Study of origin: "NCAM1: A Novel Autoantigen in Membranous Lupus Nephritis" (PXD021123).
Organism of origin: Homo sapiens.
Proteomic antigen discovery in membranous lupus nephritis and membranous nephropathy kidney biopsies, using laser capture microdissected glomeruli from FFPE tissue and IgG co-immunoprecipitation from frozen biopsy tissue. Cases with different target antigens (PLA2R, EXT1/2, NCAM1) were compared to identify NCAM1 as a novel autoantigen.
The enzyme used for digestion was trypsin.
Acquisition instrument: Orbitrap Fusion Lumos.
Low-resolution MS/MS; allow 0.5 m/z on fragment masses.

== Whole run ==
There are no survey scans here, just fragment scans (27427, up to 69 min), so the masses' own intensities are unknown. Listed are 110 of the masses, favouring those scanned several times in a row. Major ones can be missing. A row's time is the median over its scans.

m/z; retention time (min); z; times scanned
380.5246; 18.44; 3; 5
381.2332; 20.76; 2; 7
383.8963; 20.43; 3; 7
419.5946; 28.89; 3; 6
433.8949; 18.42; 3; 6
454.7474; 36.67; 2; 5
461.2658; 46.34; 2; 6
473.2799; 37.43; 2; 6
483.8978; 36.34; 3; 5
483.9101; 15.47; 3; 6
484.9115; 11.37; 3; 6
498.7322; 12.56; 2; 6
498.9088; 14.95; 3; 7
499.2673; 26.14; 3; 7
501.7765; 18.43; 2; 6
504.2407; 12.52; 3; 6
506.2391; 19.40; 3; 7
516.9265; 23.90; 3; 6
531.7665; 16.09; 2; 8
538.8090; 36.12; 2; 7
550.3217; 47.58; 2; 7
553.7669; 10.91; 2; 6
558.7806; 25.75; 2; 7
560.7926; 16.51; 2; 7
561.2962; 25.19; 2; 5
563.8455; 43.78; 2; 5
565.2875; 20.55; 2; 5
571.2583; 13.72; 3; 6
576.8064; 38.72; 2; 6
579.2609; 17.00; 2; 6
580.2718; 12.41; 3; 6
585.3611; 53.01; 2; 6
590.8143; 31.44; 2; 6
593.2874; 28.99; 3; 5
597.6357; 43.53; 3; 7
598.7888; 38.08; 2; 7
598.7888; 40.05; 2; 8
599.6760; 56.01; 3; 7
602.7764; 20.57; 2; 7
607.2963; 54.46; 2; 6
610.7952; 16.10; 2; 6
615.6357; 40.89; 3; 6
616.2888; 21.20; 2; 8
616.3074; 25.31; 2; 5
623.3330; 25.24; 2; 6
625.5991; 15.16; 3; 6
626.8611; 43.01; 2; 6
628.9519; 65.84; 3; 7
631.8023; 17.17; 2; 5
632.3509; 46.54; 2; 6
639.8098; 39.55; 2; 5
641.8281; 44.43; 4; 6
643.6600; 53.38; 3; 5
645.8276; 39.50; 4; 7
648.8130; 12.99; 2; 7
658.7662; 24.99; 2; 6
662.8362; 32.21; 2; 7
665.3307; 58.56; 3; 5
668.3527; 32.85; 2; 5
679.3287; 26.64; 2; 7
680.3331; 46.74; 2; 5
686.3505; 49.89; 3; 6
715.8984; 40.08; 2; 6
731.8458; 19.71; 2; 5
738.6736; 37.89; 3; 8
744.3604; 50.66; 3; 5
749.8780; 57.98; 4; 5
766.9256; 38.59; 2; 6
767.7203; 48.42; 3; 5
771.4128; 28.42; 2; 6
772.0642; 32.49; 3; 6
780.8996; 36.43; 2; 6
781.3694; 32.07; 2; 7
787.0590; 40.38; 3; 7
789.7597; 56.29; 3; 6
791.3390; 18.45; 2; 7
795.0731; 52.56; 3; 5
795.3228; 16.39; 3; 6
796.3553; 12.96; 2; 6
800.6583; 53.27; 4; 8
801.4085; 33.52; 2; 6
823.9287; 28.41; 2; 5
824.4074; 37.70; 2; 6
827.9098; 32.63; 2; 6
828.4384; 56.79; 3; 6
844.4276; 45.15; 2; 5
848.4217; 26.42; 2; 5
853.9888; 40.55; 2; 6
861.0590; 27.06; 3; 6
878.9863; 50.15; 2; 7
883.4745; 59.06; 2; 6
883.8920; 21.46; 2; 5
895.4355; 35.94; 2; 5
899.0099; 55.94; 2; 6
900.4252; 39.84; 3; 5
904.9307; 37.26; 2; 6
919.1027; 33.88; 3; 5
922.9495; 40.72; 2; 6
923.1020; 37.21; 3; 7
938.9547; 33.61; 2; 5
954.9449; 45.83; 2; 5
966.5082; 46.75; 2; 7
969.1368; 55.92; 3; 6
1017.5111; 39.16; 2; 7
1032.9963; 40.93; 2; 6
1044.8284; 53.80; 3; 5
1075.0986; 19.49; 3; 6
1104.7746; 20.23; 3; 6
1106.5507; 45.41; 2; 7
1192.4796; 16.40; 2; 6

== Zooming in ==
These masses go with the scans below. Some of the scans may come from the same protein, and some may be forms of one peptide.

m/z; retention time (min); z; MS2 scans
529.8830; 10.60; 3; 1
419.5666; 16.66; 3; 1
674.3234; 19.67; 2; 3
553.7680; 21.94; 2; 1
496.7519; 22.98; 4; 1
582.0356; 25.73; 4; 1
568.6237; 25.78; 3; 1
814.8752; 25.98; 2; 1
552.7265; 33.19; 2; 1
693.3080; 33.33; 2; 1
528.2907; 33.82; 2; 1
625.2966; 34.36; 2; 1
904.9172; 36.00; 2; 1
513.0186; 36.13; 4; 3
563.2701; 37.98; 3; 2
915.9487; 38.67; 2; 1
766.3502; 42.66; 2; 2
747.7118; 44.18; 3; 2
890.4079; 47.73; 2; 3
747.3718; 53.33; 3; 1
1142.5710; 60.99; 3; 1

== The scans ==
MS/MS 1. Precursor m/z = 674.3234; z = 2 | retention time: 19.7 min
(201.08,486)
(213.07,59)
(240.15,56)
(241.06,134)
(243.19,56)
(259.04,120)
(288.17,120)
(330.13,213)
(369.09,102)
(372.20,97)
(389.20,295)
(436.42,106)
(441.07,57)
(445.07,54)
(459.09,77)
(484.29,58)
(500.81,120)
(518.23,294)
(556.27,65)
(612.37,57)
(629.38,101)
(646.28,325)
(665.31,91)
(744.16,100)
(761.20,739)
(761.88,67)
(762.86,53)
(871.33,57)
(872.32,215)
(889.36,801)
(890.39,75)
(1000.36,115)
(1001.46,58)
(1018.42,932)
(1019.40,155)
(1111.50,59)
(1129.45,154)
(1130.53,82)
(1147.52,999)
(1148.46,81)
Top candidate: SLEEQDQETLR
Certainty: 99%
From: Nestin (NES, P48681)
Assigned peaks:
201.08,b2
288.17,y2
330.13,b3
372.20,y3-NH3
389.20,y3
436.42,y7-H2O^2+
441.07,b4-H2O
445.07,y7^2+
459.09,b4
500.81,y8-H2O^2+
518.23,y4
629.38,y5-NH3
646.28,y5
665.31,prec-H2O^2+
761.20,y6
871.33,y7-H2O
872.32,y7-NH3
889.36,y7
890.39,y7 M+1
1000.36,y8-H2O
1018.42,y8
1019.40,y8 M+1
1129.45,y9-H2O
1130.53,y9-H2O M+1
1147.52,y9
1148.46,y9 M+1

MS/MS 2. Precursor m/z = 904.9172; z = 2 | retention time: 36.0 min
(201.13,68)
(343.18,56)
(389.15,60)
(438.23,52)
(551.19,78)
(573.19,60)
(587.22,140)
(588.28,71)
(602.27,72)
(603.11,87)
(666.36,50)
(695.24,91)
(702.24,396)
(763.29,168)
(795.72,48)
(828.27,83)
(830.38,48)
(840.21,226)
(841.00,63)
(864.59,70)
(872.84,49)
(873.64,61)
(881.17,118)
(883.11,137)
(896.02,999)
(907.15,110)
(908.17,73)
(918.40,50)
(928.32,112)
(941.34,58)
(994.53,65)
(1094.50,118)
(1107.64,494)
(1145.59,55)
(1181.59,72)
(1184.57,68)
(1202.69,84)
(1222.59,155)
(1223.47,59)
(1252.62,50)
Top candidate: EGREDDLLWC(+57.02)ATTSR
Certainty: 99%
From: Secretory phospholipase A2 receptor (PLA2R1, Q13018)
Assigned peaks:
343.18,b3
587.22,b5
588.28,b5 M+1
695.24,y6
702.24,b6
840.21,y14^2+
881.17,y7
896.02,prec-H2O^2+
928.32,b8
994.53,y8
1107.64,y9
1222.59,y10
1223.47,y10 M+1

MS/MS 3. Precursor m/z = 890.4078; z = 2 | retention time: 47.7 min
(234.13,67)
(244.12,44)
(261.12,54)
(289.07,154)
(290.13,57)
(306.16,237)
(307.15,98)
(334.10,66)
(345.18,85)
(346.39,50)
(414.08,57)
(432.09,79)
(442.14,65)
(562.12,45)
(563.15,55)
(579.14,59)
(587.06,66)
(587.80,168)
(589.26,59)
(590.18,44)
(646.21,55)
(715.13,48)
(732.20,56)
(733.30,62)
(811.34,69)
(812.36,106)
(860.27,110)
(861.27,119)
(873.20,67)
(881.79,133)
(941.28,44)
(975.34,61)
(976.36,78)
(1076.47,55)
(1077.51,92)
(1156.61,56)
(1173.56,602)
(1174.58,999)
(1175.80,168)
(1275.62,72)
Top candidate: WFDGTPTDQSNWGIR
Certainty: 99%
From: Secretory phospholipase A2 receptor (PLA2R1, Q13018)
Assigned peaks:
306.16,a2
334.10,b2
345.18,y3
432.09,b3-NH3
579.14,a5
589.26,b5-H2O
732.20,y6
860.27,y7
975.34,y8
1076.47,y9
1156.61,y10-NH3
1173.56,y10

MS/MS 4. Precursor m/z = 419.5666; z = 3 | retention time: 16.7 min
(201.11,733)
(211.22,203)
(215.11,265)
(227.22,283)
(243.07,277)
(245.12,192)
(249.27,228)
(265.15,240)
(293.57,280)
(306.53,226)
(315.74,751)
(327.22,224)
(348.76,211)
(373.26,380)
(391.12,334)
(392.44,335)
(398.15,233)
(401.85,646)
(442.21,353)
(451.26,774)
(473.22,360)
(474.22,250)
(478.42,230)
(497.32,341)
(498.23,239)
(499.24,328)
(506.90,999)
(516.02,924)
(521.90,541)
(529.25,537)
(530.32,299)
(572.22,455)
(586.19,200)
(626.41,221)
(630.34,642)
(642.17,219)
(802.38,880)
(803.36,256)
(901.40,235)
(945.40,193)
Top candidate: IIEVGDTPK(+14.02)DR
Certainty: 70%
Alternatives: IIEVGDTPKD(+14.02)R (confidence 15%)
The doubt is over which residue is modified.
From: Protein transport protein Sec61 subunit alpha isoform 1 (SEC61A1, P61619) (or a close relative)
Assigned peaks (first sequence):
227.22,b2
249.27,y6^3+
265.15,y4^2+
315.74,y5^2+
373.26,y6^2+
401.85,y7^2+
451.26,y8^2+
516.02,y9^2+
529.25,y4
572.22,y10^2+
630.34,y5
802.38,y7
803.36,y7 M+1
901.40,y8

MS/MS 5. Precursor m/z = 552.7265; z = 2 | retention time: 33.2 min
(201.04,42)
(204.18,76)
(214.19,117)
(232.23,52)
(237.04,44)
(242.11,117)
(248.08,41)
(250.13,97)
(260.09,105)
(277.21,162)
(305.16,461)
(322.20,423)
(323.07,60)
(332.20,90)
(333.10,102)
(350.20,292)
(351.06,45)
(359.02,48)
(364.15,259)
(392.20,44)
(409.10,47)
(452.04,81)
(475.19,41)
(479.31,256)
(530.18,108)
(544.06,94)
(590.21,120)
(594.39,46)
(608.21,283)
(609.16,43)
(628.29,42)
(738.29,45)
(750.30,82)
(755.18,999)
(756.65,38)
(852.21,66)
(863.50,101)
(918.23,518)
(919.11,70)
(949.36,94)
Top candidate: WYFEDC(+57.02)GK
Certainty: 99%
From: Secretory phospholipase A2 receptor (PLA2R1, Q13018)
Assigned peaks:
204.18,y2
322.20,a2
332.20,b2-H2O
350.20,b2
351.06,b2 M+1
364.15,y3
479.31,y4 or b3-H2O
590.21,y5-H2O
608.21,y5
609.16,y5 M+1
738.29,y6-NH3
755.18,y6
918.23,y7
919.11,y7 M+1

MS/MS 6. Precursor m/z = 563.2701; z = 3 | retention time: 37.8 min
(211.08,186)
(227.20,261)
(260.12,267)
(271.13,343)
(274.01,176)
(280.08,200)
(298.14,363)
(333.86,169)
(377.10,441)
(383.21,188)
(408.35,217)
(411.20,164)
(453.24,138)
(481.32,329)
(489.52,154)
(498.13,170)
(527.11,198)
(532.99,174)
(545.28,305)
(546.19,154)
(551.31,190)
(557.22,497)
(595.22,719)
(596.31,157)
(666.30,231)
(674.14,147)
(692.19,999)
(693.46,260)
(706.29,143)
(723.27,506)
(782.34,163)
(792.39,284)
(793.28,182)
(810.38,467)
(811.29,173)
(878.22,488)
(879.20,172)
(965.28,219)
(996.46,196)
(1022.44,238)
Top candidate: RNPLNAGSWEWSDR
Certainty: 99%
From: Secretory phospholipase A2 receptor (PLA2R1, Q13018)
Assigned peaks:
271.13,b2
298.14,b5^2+
333.86,b6^2+
377.10,y3
453.24,a4
481.32,b4
557.22,prec-H2O^3+
595.22,b5
596.31,b5 M+1
666.30,b6
674.14,y5-H2O
692.19,y5
706.29,b7-NH3
723.27,b7
792.39,b8-H2O
793.28,b8-H2O M+1
810.38,b8
811.29,b8 M+1
878.22,y6
879.20,y6 M+1
965.28,y7
996.46,b9
1022.44,y8

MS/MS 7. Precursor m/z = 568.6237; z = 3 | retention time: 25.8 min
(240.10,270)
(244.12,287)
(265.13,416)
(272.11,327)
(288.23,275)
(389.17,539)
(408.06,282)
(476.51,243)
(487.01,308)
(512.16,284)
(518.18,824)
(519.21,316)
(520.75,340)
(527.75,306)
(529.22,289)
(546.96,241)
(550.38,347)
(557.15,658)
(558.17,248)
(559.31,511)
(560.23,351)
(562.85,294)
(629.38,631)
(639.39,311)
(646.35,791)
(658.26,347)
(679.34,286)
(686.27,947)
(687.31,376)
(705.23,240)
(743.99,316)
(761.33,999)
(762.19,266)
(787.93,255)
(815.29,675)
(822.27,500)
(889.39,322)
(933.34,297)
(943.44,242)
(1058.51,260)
Relative to scan 1, this peptide measures about 356.22 Da heavier. The peaks in common include scan 1's y2, y3, y4, y5, y6 and y7. Shifted by that mass: scan 1's b2 to 557.15 (b5 here), b3 to 686.27 (b6 here), b4 to 815.29 (b7 here).
Top candidate: SLRSLEEQDQETLR
Certainty: 99%
From: Nestin (NES, P48681)
Assigned peaks:
288.23,y2
389.17,y3
408.06,b7^2+
518.18,y4
519.21,y4 M+1
529.22,a5
557.15,b5
558.17,b5 M+1
562.85,prec-H2O^3+
646.35,y5
658.26,b11^2+
686.27,b6
687.31,b6 M+1
761.33,y6
762.19,y6 M+1
815.29,b7
889.39,y7
943.44,b8
1058.51,b9

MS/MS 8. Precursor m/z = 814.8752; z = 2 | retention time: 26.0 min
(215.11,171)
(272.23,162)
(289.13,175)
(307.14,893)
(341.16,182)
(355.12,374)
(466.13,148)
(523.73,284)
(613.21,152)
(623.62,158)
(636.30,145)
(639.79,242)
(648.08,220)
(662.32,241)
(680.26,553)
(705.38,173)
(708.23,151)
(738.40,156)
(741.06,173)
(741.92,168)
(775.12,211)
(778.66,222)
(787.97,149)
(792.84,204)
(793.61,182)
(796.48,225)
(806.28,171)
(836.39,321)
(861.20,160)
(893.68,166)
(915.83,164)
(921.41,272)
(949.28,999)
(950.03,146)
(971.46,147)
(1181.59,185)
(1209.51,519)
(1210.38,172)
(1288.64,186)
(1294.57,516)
Top candidate: SRDC(+57.02)ESTLPYIC(+57.02)K
Certainty: 99%
From: Secretory phospholipase A2 receptor (PLA2R1, Q13018)
Assigned peaks:
289.13,y2-H2O
307.14,y2
341.16,b3-H2O
523.73,b9^2+
648.08,b5
662.32,y5-H2O
680.26,y5
836.39,b7
921.41,a8
949.28,b8
1209.51,b10
1210.38,b10 M+1

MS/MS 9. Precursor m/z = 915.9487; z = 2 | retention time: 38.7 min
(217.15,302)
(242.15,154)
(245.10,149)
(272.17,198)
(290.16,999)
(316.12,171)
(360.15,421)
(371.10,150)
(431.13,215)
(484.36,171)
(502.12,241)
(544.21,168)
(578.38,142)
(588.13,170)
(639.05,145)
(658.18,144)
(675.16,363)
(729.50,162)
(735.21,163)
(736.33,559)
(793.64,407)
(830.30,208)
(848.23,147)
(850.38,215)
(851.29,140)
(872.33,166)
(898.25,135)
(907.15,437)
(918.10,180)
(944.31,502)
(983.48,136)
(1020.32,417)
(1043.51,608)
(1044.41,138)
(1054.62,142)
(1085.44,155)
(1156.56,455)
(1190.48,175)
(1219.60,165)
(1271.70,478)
Top candidate: MLDAEDIVNTARPDE(+14.02)K
Certainty: 60%
Alternatives: MLDAEDIVNTARPDEK(+14.02) (confidence 25%)
The doubt is over which residue is modified.
From: Alpha-actinin-4 (ACTN4, O43707)
Assigned peaks (first sequence):
217.15,a2
245.10,b2
272.17,y2-H2O
290.16,y2
360.15,b3
431.13,b4
502.12,y4
658.18,y5
675.16,b6
729.50,y6
736.33,y13^2+
793.64,y14^2+
830.30,y7
850.38,y15^2+
907.15,prec-H2O^2+
944.31,y8
983.48,b9-H2O
1043.51,y9
1044.41,y9 M+1
1085.44,b10-NH3
1156.56,y10
1271.70,y11

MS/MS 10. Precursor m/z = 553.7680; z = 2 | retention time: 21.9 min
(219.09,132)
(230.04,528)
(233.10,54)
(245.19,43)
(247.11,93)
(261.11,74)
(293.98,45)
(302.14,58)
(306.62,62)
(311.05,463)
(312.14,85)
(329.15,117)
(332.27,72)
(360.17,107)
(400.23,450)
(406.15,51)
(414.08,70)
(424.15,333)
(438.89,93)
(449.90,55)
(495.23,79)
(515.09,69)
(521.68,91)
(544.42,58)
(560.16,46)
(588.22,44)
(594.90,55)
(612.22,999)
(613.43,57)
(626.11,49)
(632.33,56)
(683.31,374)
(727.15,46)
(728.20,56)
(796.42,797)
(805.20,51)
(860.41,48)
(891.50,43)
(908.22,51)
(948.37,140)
Top candidate: YM(+15.99)LAPDAPGR
Certainty: 99%
From: Collagen alpha-1(VII) chain (COL7A1, Q02388)
Assigned peaks:
306.62,y6^2+
311.05,b2
329.15,y3
400.23,y4
406.15,b3-H2O
424.15,b3
495.23,b4
612.22,y6
683.31,y7
796.42,y8

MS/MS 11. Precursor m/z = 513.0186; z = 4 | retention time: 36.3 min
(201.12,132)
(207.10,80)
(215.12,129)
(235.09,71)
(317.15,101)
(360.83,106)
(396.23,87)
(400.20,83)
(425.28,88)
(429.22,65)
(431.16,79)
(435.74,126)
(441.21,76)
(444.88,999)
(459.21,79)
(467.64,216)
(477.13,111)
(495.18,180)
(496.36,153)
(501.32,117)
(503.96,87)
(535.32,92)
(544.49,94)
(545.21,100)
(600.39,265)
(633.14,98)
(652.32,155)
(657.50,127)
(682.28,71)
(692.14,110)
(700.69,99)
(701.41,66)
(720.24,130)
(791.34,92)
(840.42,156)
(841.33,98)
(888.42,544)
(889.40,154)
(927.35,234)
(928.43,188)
Top candidate: VDLSFSPSQSLPASHAHLR
Certainty: 99%
From: Alpha-2-macroglobulin (A2M, P01023)
Assigned peaks:
215.12,b2
317.15,y5^2+
360.83,y6^2+
396.23,y7^2+
425.28,y3
444.88,y8^2+
467.64,y13^3+
501.32,y9^2+
545.21,y10^2+ or b5-NH3
633.14,y5
652.32,y12^2+
700.69,y13^2+
720.24,y6
791.34,y7
888.42,y8
889.40,y8 M+1

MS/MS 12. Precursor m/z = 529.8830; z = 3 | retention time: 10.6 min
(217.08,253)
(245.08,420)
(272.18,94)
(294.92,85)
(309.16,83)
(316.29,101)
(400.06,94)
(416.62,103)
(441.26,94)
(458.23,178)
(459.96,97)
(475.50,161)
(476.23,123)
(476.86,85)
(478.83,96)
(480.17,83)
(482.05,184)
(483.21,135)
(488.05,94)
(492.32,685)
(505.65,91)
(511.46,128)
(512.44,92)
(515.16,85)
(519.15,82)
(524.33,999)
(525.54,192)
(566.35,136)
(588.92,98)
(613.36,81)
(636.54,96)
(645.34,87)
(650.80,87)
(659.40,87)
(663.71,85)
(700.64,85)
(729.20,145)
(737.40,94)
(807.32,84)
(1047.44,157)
Top candidate: DEAGPAPPC(+57.02)M(+15.99)M(+15.99)HSR
Certainty: 90%
From: Tubulointerstitial nephritis antigen-like (TINAGL1, Q9GZM7)
Assigned peaks:
217.08,a2
245.08,b2
316.29,b3
1047.44,y8

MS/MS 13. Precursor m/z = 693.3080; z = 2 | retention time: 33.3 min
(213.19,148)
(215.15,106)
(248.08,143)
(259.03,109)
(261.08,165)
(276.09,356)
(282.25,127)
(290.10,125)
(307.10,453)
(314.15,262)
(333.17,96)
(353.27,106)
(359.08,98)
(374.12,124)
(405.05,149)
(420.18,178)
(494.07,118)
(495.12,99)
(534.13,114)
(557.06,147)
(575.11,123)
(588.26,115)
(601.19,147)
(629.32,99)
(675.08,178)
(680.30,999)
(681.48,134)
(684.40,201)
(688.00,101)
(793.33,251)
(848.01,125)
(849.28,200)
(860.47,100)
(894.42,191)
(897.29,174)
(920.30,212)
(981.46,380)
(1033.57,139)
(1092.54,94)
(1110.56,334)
Compared with scan 8, this peptide measures about 243.13 Da lighter. Shared peaks include scan 8's y2 and y5. Moved by the same mass: scan 8's b5 to 405.05 (b3 here).
Top candidate: DC(+57.02)ESTLPYIC(+57.02)K
Certainty: 99%
From: Secretory phospholipase A2 receptor (PLA2R1, Q13018)
Assigned peaks:
248.08,a2
276.09,b2
290.10,y2-NH3
307.10,y2
405.05,b3
420.18,y3
575.11,b5-H2O
680.30,y5
681.48,y5 M+1
684.40,prec-H2O^2+
793.33,y6
894.42,y7
981.46,y8
1092.54,y9-H2O
1110.56,y9

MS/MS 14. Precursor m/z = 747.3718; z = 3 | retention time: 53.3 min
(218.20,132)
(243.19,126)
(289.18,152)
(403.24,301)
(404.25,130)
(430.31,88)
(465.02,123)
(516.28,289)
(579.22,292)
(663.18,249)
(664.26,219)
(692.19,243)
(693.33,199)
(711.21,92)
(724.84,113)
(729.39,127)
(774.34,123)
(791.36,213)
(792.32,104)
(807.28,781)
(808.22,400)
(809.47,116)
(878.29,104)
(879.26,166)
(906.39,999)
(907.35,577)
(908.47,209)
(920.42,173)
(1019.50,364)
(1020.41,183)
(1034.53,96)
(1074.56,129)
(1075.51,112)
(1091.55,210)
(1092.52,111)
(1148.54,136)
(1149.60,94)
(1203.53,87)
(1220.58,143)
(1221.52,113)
Top candidate: QDGMFDLVANGGASLTLVFER
Certainty: 90%
From: Teneurin-3 (TENM3, Q9P273)
Assigned peaks:
579.22,b5
774.34,y15^2+
807.28,b7
808.22,b7 M+1
906.39,b8
907.35,b8 M+1
1074.56,y10-H2O
1091.55,b10
1148.54,b11

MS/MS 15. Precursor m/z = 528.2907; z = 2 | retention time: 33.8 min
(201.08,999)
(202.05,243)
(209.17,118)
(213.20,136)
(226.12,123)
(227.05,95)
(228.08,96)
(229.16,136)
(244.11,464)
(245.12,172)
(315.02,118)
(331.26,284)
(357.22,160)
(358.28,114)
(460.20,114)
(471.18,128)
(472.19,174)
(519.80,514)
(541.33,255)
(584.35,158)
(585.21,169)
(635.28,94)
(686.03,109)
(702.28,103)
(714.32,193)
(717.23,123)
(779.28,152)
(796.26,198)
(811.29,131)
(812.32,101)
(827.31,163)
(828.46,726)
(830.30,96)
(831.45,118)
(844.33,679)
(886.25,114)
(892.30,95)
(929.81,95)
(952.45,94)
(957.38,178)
Top candidate: DINELNLPK
Certainty: 90%
From: NEDD8-conjugating enzyme Ubc12 (UBE2M, P61081)
Assigned peaks:
201.08,a2
226.12,y2-H2O
229.16,b2
244.11,y2
357.22,y3
471.18,y4
472.19,b4
584.35,y5
585.21,b5
827.31,y7
892.30,b8-NH3

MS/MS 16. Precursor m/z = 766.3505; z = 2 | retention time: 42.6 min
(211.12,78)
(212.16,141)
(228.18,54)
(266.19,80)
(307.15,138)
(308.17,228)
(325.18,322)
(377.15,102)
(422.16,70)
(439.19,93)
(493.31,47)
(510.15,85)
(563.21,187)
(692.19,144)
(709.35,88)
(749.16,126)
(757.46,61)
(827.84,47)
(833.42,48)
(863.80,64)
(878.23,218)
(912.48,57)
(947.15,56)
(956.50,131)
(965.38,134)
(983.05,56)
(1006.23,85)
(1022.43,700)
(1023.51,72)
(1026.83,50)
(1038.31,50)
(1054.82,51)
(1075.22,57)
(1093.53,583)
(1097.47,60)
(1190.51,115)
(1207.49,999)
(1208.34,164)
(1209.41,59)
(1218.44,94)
Relative to scan 6, the neutral mass is about 156.10 Da lighter. Recurring here: scan 6's y3, y5, y6, y7 and y8. Shifted by that mass: scan 6's b4 to 325.18 (b3 here), b5 to 439.19 (b4 here), b6 to 510.15 (b5 here).
Top candidate: NPLNAGSWEWSDR
Certainty: 99%
From: Secretory phospholipase A2 receptor (PLA2R1, Q13018)
Assigned peaks:
212.16,b2
307.15,b3-H2O
308.17,b3-NH3
325.18,b3
377.15,y3
422.16,b4-NH3
439.19,b4
493.31,b5-NH3
510.15,b5
563.21,y4
692.19,y5
709.35,y12^2+
757.46,prec-H2O^2+
878.23,y6
965.38,y7
1022.43,y8
1023.51,y8 M+1
1093.53,y9
1190.51,y10-NH3
1207.49,y10
1208.34,y10 M+1

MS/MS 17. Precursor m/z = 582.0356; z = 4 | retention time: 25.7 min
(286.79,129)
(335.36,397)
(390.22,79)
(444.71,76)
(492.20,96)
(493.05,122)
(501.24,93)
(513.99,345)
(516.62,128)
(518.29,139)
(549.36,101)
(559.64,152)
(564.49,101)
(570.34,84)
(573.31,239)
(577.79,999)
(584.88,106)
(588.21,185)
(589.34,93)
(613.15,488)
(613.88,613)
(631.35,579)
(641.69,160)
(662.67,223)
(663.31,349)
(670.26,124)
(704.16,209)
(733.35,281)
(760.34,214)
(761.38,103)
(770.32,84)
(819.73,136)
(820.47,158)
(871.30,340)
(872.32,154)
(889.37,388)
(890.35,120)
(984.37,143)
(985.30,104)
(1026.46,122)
Top candidate: DHFETLKNLENGFYINDQK
Certainty: 55%
Alternatives: QSAERNSNLVGAAHEELQQSR as its M+1 isotope (confidence 20%)
The fragments do not clearly separate these candidates.
From: Coiled-coil domain-containing protein 175 (CCDC175, P0C221), if the peptide is right
Assigned peaks (first sequence):
390.22,y3
493.05,y8^2+ or b8^2+
501.24,a4
577.79,prec-H2O^4+
871.30,b7
872.32,b7 M+1
984.37,y8
985.30,y8 M+1
1026.46,b17^2+

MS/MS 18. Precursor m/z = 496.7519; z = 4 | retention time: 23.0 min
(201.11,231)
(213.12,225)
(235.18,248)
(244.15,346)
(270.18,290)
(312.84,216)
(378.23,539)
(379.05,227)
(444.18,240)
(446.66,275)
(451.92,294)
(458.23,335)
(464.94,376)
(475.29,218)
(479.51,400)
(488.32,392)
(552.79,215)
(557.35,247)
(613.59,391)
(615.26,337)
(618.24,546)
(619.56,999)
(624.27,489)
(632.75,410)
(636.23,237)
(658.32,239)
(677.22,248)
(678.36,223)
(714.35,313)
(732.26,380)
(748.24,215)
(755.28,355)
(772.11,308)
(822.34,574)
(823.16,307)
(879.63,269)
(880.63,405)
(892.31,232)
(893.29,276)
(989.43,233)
Top candidate: KPDTDYFKPHHC(+57.02)VALR
Certainty: 99%
From: Secretory phospholipase A2 receptor (PLA2R1, Q13018)
Assigned peaks:
270.18,y2-H2O or b5-H2O^2+
378.23,y6^2+
446.66,y7^2+
458.23,y4
557.35,b5
615.26,b10^2+
618.24,y5
619.56,y15^3+
632.75,y10^2+
714.35,y11^2+
755.28,y6
772.11,y12^2+
822.34,y13^2+
892.31,y7
989.43,y8

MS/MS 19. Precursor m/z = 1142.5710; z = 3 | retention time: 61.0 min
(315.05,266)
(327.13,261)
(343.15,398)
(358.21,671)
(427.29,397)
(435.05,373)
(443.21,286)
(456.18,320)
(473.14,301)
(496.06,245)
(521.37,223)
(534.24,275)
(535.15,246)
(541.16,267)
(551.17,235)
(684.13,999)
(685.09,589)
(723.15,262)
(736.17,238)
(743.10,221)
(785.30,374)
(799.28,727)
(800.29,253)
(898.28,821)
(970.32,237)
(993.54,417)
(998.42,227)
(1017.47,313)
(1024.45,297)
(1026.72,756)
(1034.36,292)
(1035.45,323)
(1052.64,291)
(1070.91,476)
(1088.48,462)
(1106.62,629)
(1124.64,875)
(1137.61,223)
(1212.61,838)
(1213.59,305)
Top candidate: NDLLSELLGSLGEVPTVESFLGEGAVDPNDPNK
Certainty: 90%
From: Ras GTPase-activating-like protein IQGAP2 (IQGAP2, Q13576)
Assigned peaks:
315.05,a3
343.15,b3
358.21,y3
456.18,b4
473.14,y4
684.13,y6
785.30,b7
799.28,y7
800.29,y7 M+1
898.28,y8
993.54,y19^2+
1024.45,b10-H2O
1212.61,y12 or b12

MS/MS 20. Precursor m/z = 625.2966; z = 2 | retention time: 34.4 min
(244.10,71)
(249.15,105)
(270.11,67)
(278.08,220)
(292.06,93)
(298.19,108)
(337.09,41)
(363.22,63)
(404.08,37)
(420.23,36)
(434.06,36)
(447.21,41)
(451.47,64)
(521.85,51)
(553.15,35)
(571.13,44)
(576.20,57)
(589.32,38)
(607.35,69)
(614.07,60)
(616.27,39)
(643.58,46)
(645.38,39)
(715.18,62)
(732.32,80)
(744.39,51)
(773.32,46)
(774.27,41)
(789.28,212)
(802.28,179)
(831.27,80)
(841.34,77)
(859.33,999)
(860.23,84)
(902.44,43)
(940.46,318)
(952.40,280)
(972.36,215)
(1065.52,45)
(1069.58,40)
Top candidate: GGYIGSTYFER
Certainty: 99%
From: NEDD8-conjugating enzyme Ubc12 (UBE2M, P61081)
Assigned peaks:
278.08,b3
363.22,a4
420.23,a5
434.06,y3-NH3
614.07,y4
616.27,prec-H2O^2+
715.18,y5
802.28,y6
841.34,y7-H2O
859.33,y7
860.23,y7 M+1
972.36,y8

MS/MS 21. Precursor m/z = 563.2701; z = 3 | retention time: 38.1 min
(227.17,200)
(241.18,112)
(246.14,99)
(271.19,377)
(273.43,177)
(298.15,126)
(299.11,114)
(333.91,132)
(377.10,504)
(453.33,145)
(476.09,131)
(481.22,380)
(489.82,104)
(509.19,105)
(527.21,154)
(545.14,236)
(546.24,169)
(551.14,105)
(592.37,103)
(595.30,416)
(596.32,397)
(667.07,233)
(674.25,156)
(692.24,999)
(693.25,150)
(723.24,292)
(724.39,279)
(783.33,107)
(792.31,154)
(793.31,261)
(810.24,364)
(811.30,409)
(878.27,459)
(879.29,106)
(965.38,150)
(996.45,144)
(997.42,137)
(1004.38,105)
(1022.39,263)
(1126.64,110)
Same precursor as scan 6 and at about the same time. Shared peaks include that scan's b7, b8, b9, y3, y5, y6, y7 and y8.
Top candidate: RNPLNAGSWEWSDR
Certainty: 99%
From: Secretory phospholipase A2 receptor (PLA2R1, Q13018)
Assigned peaks:
241.18,b4^2+
271.19,b2
298.15,b5^2+
333.91,b6^2+
377.10,y3
481.22,b4
489.82,b9-H2O^2+
545.14,y4-H2O
595.30,b5
674.25,y5-H2O
692.24,y5
693.25,y5 M+1
723.24,b7
792.31,b8-H2O
793.31,b8-NH3
810.24,b8
878.27,y6
879.29,y6 M+1
965.38,y7
996.45,b9
1004.38,y8-H2O
1022.39,y8

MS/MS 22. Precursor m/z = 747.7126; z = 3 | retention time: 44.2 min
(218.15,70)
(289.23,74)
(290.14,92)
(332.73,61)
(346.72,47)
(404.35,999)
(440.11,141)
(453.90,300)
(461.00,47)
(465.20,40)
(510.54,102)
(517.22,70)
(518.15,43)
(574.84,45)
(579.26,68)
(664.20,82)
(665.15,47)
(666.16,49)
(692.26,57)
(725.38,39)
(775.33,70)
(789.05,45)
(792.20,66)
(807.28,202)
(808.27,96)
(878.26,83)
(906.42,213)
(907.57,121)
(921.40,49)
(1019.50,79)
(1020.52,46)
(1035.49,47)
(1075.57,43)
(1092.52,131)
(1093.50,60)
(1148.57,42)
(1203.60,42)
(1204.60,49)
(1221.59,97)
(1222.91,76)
Top candidate: GC(+57.02)VLLSYLNETVTVSASLESV
Certainty: 75%
From: Alpha-2-macroglobulin (A2M, P01023), if the peptide is right
Assigned peaks:
218.15,b2
289.23,a3
453.90,b8^2+
692.26,y7
906.42,b8
907.57,b8 M+1
1020.52,b9
1092.52,y11
1093.50,y11 M+1
1203.60,y12-H2O
1221.59,y12

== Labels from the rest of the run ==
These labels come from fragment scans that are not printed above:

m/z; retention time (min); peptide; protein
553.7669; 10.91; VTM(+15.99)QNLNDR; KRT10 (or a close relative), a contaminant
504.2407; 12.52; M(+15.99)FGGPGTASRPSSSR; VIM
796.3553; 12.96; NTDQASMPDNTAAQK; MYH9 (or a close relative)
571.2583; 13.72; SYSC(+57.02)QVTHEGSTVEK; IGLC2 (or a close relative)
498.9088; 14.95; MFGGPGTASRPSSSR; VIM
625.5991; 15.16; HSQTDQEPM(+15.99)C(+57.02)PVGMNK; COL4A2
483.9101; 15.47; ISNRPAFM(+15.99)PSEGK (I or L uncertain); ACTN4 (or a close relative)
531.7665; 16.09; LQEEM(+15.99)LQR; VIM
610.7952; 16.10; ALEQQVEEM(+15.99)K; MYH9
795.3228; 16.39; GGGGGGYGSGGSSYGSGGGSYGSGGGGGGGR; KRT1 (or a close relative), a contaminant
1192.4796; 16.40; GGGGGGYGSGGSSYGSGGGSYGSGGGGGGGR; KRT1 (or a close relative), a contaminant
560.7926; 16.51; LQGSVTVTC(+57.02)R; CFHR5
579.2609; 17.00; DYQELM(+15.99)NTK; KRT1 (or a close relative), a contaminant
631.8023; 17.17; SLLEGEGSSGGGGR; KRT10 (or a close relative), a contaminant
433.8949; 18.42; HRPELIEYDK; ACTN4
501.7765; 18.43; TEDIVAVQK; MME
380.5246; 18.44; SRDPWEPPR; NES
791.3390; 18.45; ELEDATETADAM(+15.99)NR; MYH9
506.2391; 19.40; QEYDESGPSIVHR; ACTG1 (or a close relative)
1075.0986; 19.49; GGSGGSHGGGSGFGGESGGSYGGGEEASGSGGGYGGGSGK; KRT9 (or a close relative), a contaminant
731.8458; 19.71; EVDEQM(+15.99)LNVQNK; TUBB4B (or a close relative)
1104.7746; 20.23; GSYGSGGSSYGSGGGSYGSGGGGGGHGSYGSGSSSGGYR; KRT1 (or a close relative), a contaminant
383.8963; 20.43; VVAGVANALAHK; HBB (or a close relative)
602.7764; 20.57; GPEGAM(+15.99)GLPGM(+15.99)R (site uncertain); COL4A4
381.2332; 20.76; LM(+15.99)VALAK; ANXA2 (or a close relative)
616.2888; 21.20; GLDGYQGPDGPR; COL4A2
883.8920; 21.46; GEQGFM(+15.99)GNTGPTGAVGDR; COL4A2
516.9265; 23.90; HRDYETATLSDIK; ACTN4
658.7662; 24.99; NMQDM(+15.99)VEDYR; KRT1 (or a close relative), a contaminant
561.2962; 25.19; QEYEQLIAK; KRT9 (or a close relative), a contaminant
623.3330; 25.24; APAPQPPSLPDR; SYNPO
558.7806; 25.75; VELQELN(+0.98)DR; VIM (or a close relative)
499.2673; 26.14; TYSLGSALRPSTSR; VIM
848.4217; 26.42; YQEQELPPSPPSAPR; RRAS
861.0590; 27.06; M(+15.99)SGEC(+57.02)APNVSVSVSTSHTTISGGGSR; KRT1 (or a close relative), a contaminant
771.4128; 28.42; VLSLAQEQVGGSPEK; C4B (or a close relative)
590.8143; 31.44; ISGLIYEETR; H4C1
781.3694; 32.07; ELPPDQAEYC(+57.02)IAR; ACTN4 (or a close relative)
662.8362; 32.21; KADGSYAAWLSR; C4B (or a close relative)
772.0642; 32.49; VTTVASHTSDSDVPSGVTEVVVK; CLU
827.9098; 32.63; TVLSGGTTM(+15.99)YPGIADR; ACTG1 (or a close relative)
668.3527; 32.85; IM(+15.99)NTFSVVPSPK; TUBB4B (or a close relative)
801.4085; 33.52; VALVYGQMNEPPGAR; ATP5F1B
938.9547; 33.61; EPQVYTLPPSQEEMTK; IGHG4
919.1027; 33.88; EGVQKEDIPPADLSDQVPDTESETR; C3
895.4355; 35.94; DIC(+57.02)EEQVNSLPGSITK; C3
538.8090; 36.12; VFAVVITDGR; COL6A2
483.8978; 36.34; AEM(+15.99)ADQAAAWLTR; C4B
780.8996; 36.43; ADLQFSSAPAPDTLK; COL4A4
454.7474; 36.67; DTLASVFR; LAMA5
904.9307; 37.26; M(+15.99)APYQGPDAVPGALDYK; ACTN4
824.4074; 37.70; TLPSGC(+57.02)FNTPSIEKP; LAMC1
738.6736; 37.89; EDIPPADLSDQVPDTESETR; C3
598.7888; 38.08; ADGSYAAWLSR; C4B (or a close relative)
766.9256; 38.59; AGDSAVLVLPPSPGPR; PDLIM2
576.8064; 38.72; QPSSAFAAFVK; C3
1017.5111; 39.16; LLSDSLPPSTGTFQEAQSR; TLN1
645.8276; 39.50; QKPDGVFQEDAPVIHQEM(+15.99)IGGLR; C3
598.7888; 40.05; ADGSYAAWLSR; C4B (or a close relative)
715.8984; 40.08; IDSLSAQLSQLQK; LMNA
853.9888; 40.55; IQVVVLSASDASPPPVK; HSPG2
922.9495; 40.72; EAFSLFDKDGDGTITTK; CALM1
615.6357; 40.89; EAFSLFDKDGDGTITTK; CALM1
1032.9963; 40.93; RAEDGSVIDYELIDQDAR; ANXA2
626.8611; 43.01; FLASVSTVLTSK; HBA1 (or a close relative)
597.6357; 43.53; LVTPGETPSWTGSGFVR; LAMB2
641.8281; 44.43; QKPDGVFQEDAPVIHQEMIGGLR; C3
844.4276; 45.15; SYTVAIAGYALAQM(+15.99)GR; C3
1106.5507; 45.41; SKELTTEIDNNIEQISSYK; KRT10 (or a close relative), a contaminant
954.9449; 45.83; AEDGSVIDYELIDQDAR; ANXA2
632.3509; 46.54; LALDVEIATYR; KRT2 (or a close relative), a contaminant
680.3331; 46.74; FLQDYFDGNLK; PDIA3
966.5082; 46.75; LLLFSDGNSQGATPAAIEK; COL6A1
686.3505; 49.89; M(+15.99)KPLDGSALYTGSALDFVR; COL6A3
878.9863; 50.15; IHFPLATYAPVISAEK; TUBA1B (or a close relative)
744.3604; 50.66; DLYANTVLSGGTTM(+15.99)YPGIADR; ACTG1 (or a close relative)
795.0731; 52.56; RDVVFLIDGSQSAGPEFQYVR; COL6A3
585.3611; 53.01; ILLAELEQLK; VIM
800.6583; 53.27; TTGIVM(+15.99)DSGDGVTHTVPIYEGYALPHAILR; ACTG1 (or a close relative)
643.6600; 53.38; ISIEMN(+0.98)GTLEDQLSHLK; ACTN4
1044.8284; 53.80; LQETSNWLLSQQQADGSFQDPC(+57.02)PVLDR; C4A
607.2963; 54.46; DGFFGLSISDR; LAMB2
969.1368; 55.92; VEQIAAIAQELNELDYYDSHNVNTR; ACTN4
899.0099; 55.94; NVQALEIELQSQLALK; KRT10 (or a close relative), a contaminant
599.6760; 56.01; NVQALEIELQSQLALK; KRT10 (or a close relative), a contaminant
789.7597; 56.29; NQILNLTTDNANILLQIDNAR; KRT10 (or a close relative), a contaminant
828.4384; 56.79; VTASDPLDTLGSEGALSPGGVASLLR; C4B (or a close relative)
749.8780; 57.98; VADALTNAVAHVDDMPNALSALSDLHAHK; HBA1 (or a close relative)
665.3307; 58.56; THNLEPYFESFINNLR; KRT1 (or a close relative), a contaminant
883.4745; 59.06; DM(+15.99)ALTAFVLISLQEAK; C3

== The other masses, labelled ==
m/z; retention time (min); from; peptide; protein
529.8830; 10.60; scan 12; DEAGPAPPC(+57.02)M(+15.99)M(+15.99)HSR; TINAGL1
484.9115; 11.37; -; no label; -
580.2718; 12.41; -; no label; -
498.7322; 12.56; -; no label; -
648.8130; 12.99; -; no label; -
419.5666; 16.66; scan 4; IIEVGDTPK(+14.02)DR (site uncertain); SEC61A1 (or a close relative)
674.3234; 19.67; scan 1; SLEEQDQETLR; NES
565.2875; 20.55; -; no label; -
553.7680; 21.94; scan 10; YM(+15.99)LAPDAPGR; COL7A1
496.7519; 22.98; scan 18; KPDTDYFKPHHC(+57.02)VALR; PLA2R1
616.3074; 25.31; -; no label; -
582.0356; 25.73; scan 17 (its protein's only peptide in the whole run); DHFETLKNLENGFYINDQK (uncertain); CCDC175, if the peptide is right (rests on one peptide)
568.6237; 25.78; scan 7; SLRSLEEQDQETLR; NES
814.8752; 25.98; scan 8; SRDC(+57.02)ESTLPYIC(+57.02)K; PLA2R1
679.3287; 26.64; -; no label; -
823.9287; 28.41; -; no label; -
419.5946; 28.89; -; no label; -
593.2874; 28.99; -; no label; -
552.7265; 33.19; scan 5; WYFEDC(+57.02)GK; PLA2R1
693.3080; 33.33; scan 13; DC(+57.02)ESTLPYIC(+57.02)K; PLA2R1
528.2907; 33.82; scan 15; DINELNLPK; UBE2M
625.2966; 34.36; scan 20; GGYIGSTYFER; UBE2M
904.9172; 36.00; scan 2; EGREDDLLWC(+57.02)ATTSR; PLA2R1
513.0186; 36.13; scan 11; VDLSFSPSQSLPASHAHLR; A2M
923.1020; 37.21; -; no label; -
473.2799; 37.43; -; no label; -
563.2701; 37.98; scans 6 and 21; RNPLNAGSWEWSDR; PLA2R1
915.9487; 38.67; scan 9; MLDAEDIVNTARPDE(+14.02)K (site uncertain); ACTN4
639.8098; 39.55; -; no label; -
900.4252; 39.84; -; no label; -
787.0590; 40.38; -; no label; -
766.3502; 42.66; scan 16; NPLNAGSWEWSDR; PLA2R1
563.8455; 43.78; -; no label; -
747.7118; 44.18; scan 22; GC(+57.02)VLLSYLNETVTVSASLESV (uncertain); A2M, if the peptide is right
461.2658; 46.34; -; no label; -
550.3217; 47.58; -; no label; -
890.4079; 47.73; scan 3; WFDGTPTDQSNWGIR; PLA2R1
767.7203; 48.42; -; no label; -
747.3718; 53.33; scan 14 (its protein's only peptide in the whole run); QDGMFDLVANGGASLTLVFER; TENM3 (rests on one peptide)
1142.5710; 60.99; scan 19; NDLLSELLGSLGEVPTVESFLGEGAVDPNDPNK; IQGAP2
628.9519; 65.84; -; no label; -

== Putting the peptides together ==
- Scans 1 and 7: 2 peptides of Nestin (NES, P48681). These scans cover residues 743-756 of its 1621 residues.
- Scans 2, 3, 5, 6, 8, 13, 16, 18 and 21: 8 peptides of Secretory phospholipase A2 receptor (PLA2R1, Q13018). These scans cover residues 195-209, 343-355, 741-754, 1082-1089 and 1328-1358 of its 1463 residues.
- Scans 15 and 20: 2 peptides of NEDD8-conjugating enzyme Ubc12 (UBE2M, P61081). These scans cover residues 37-45 and 170-180 of its 183 residues.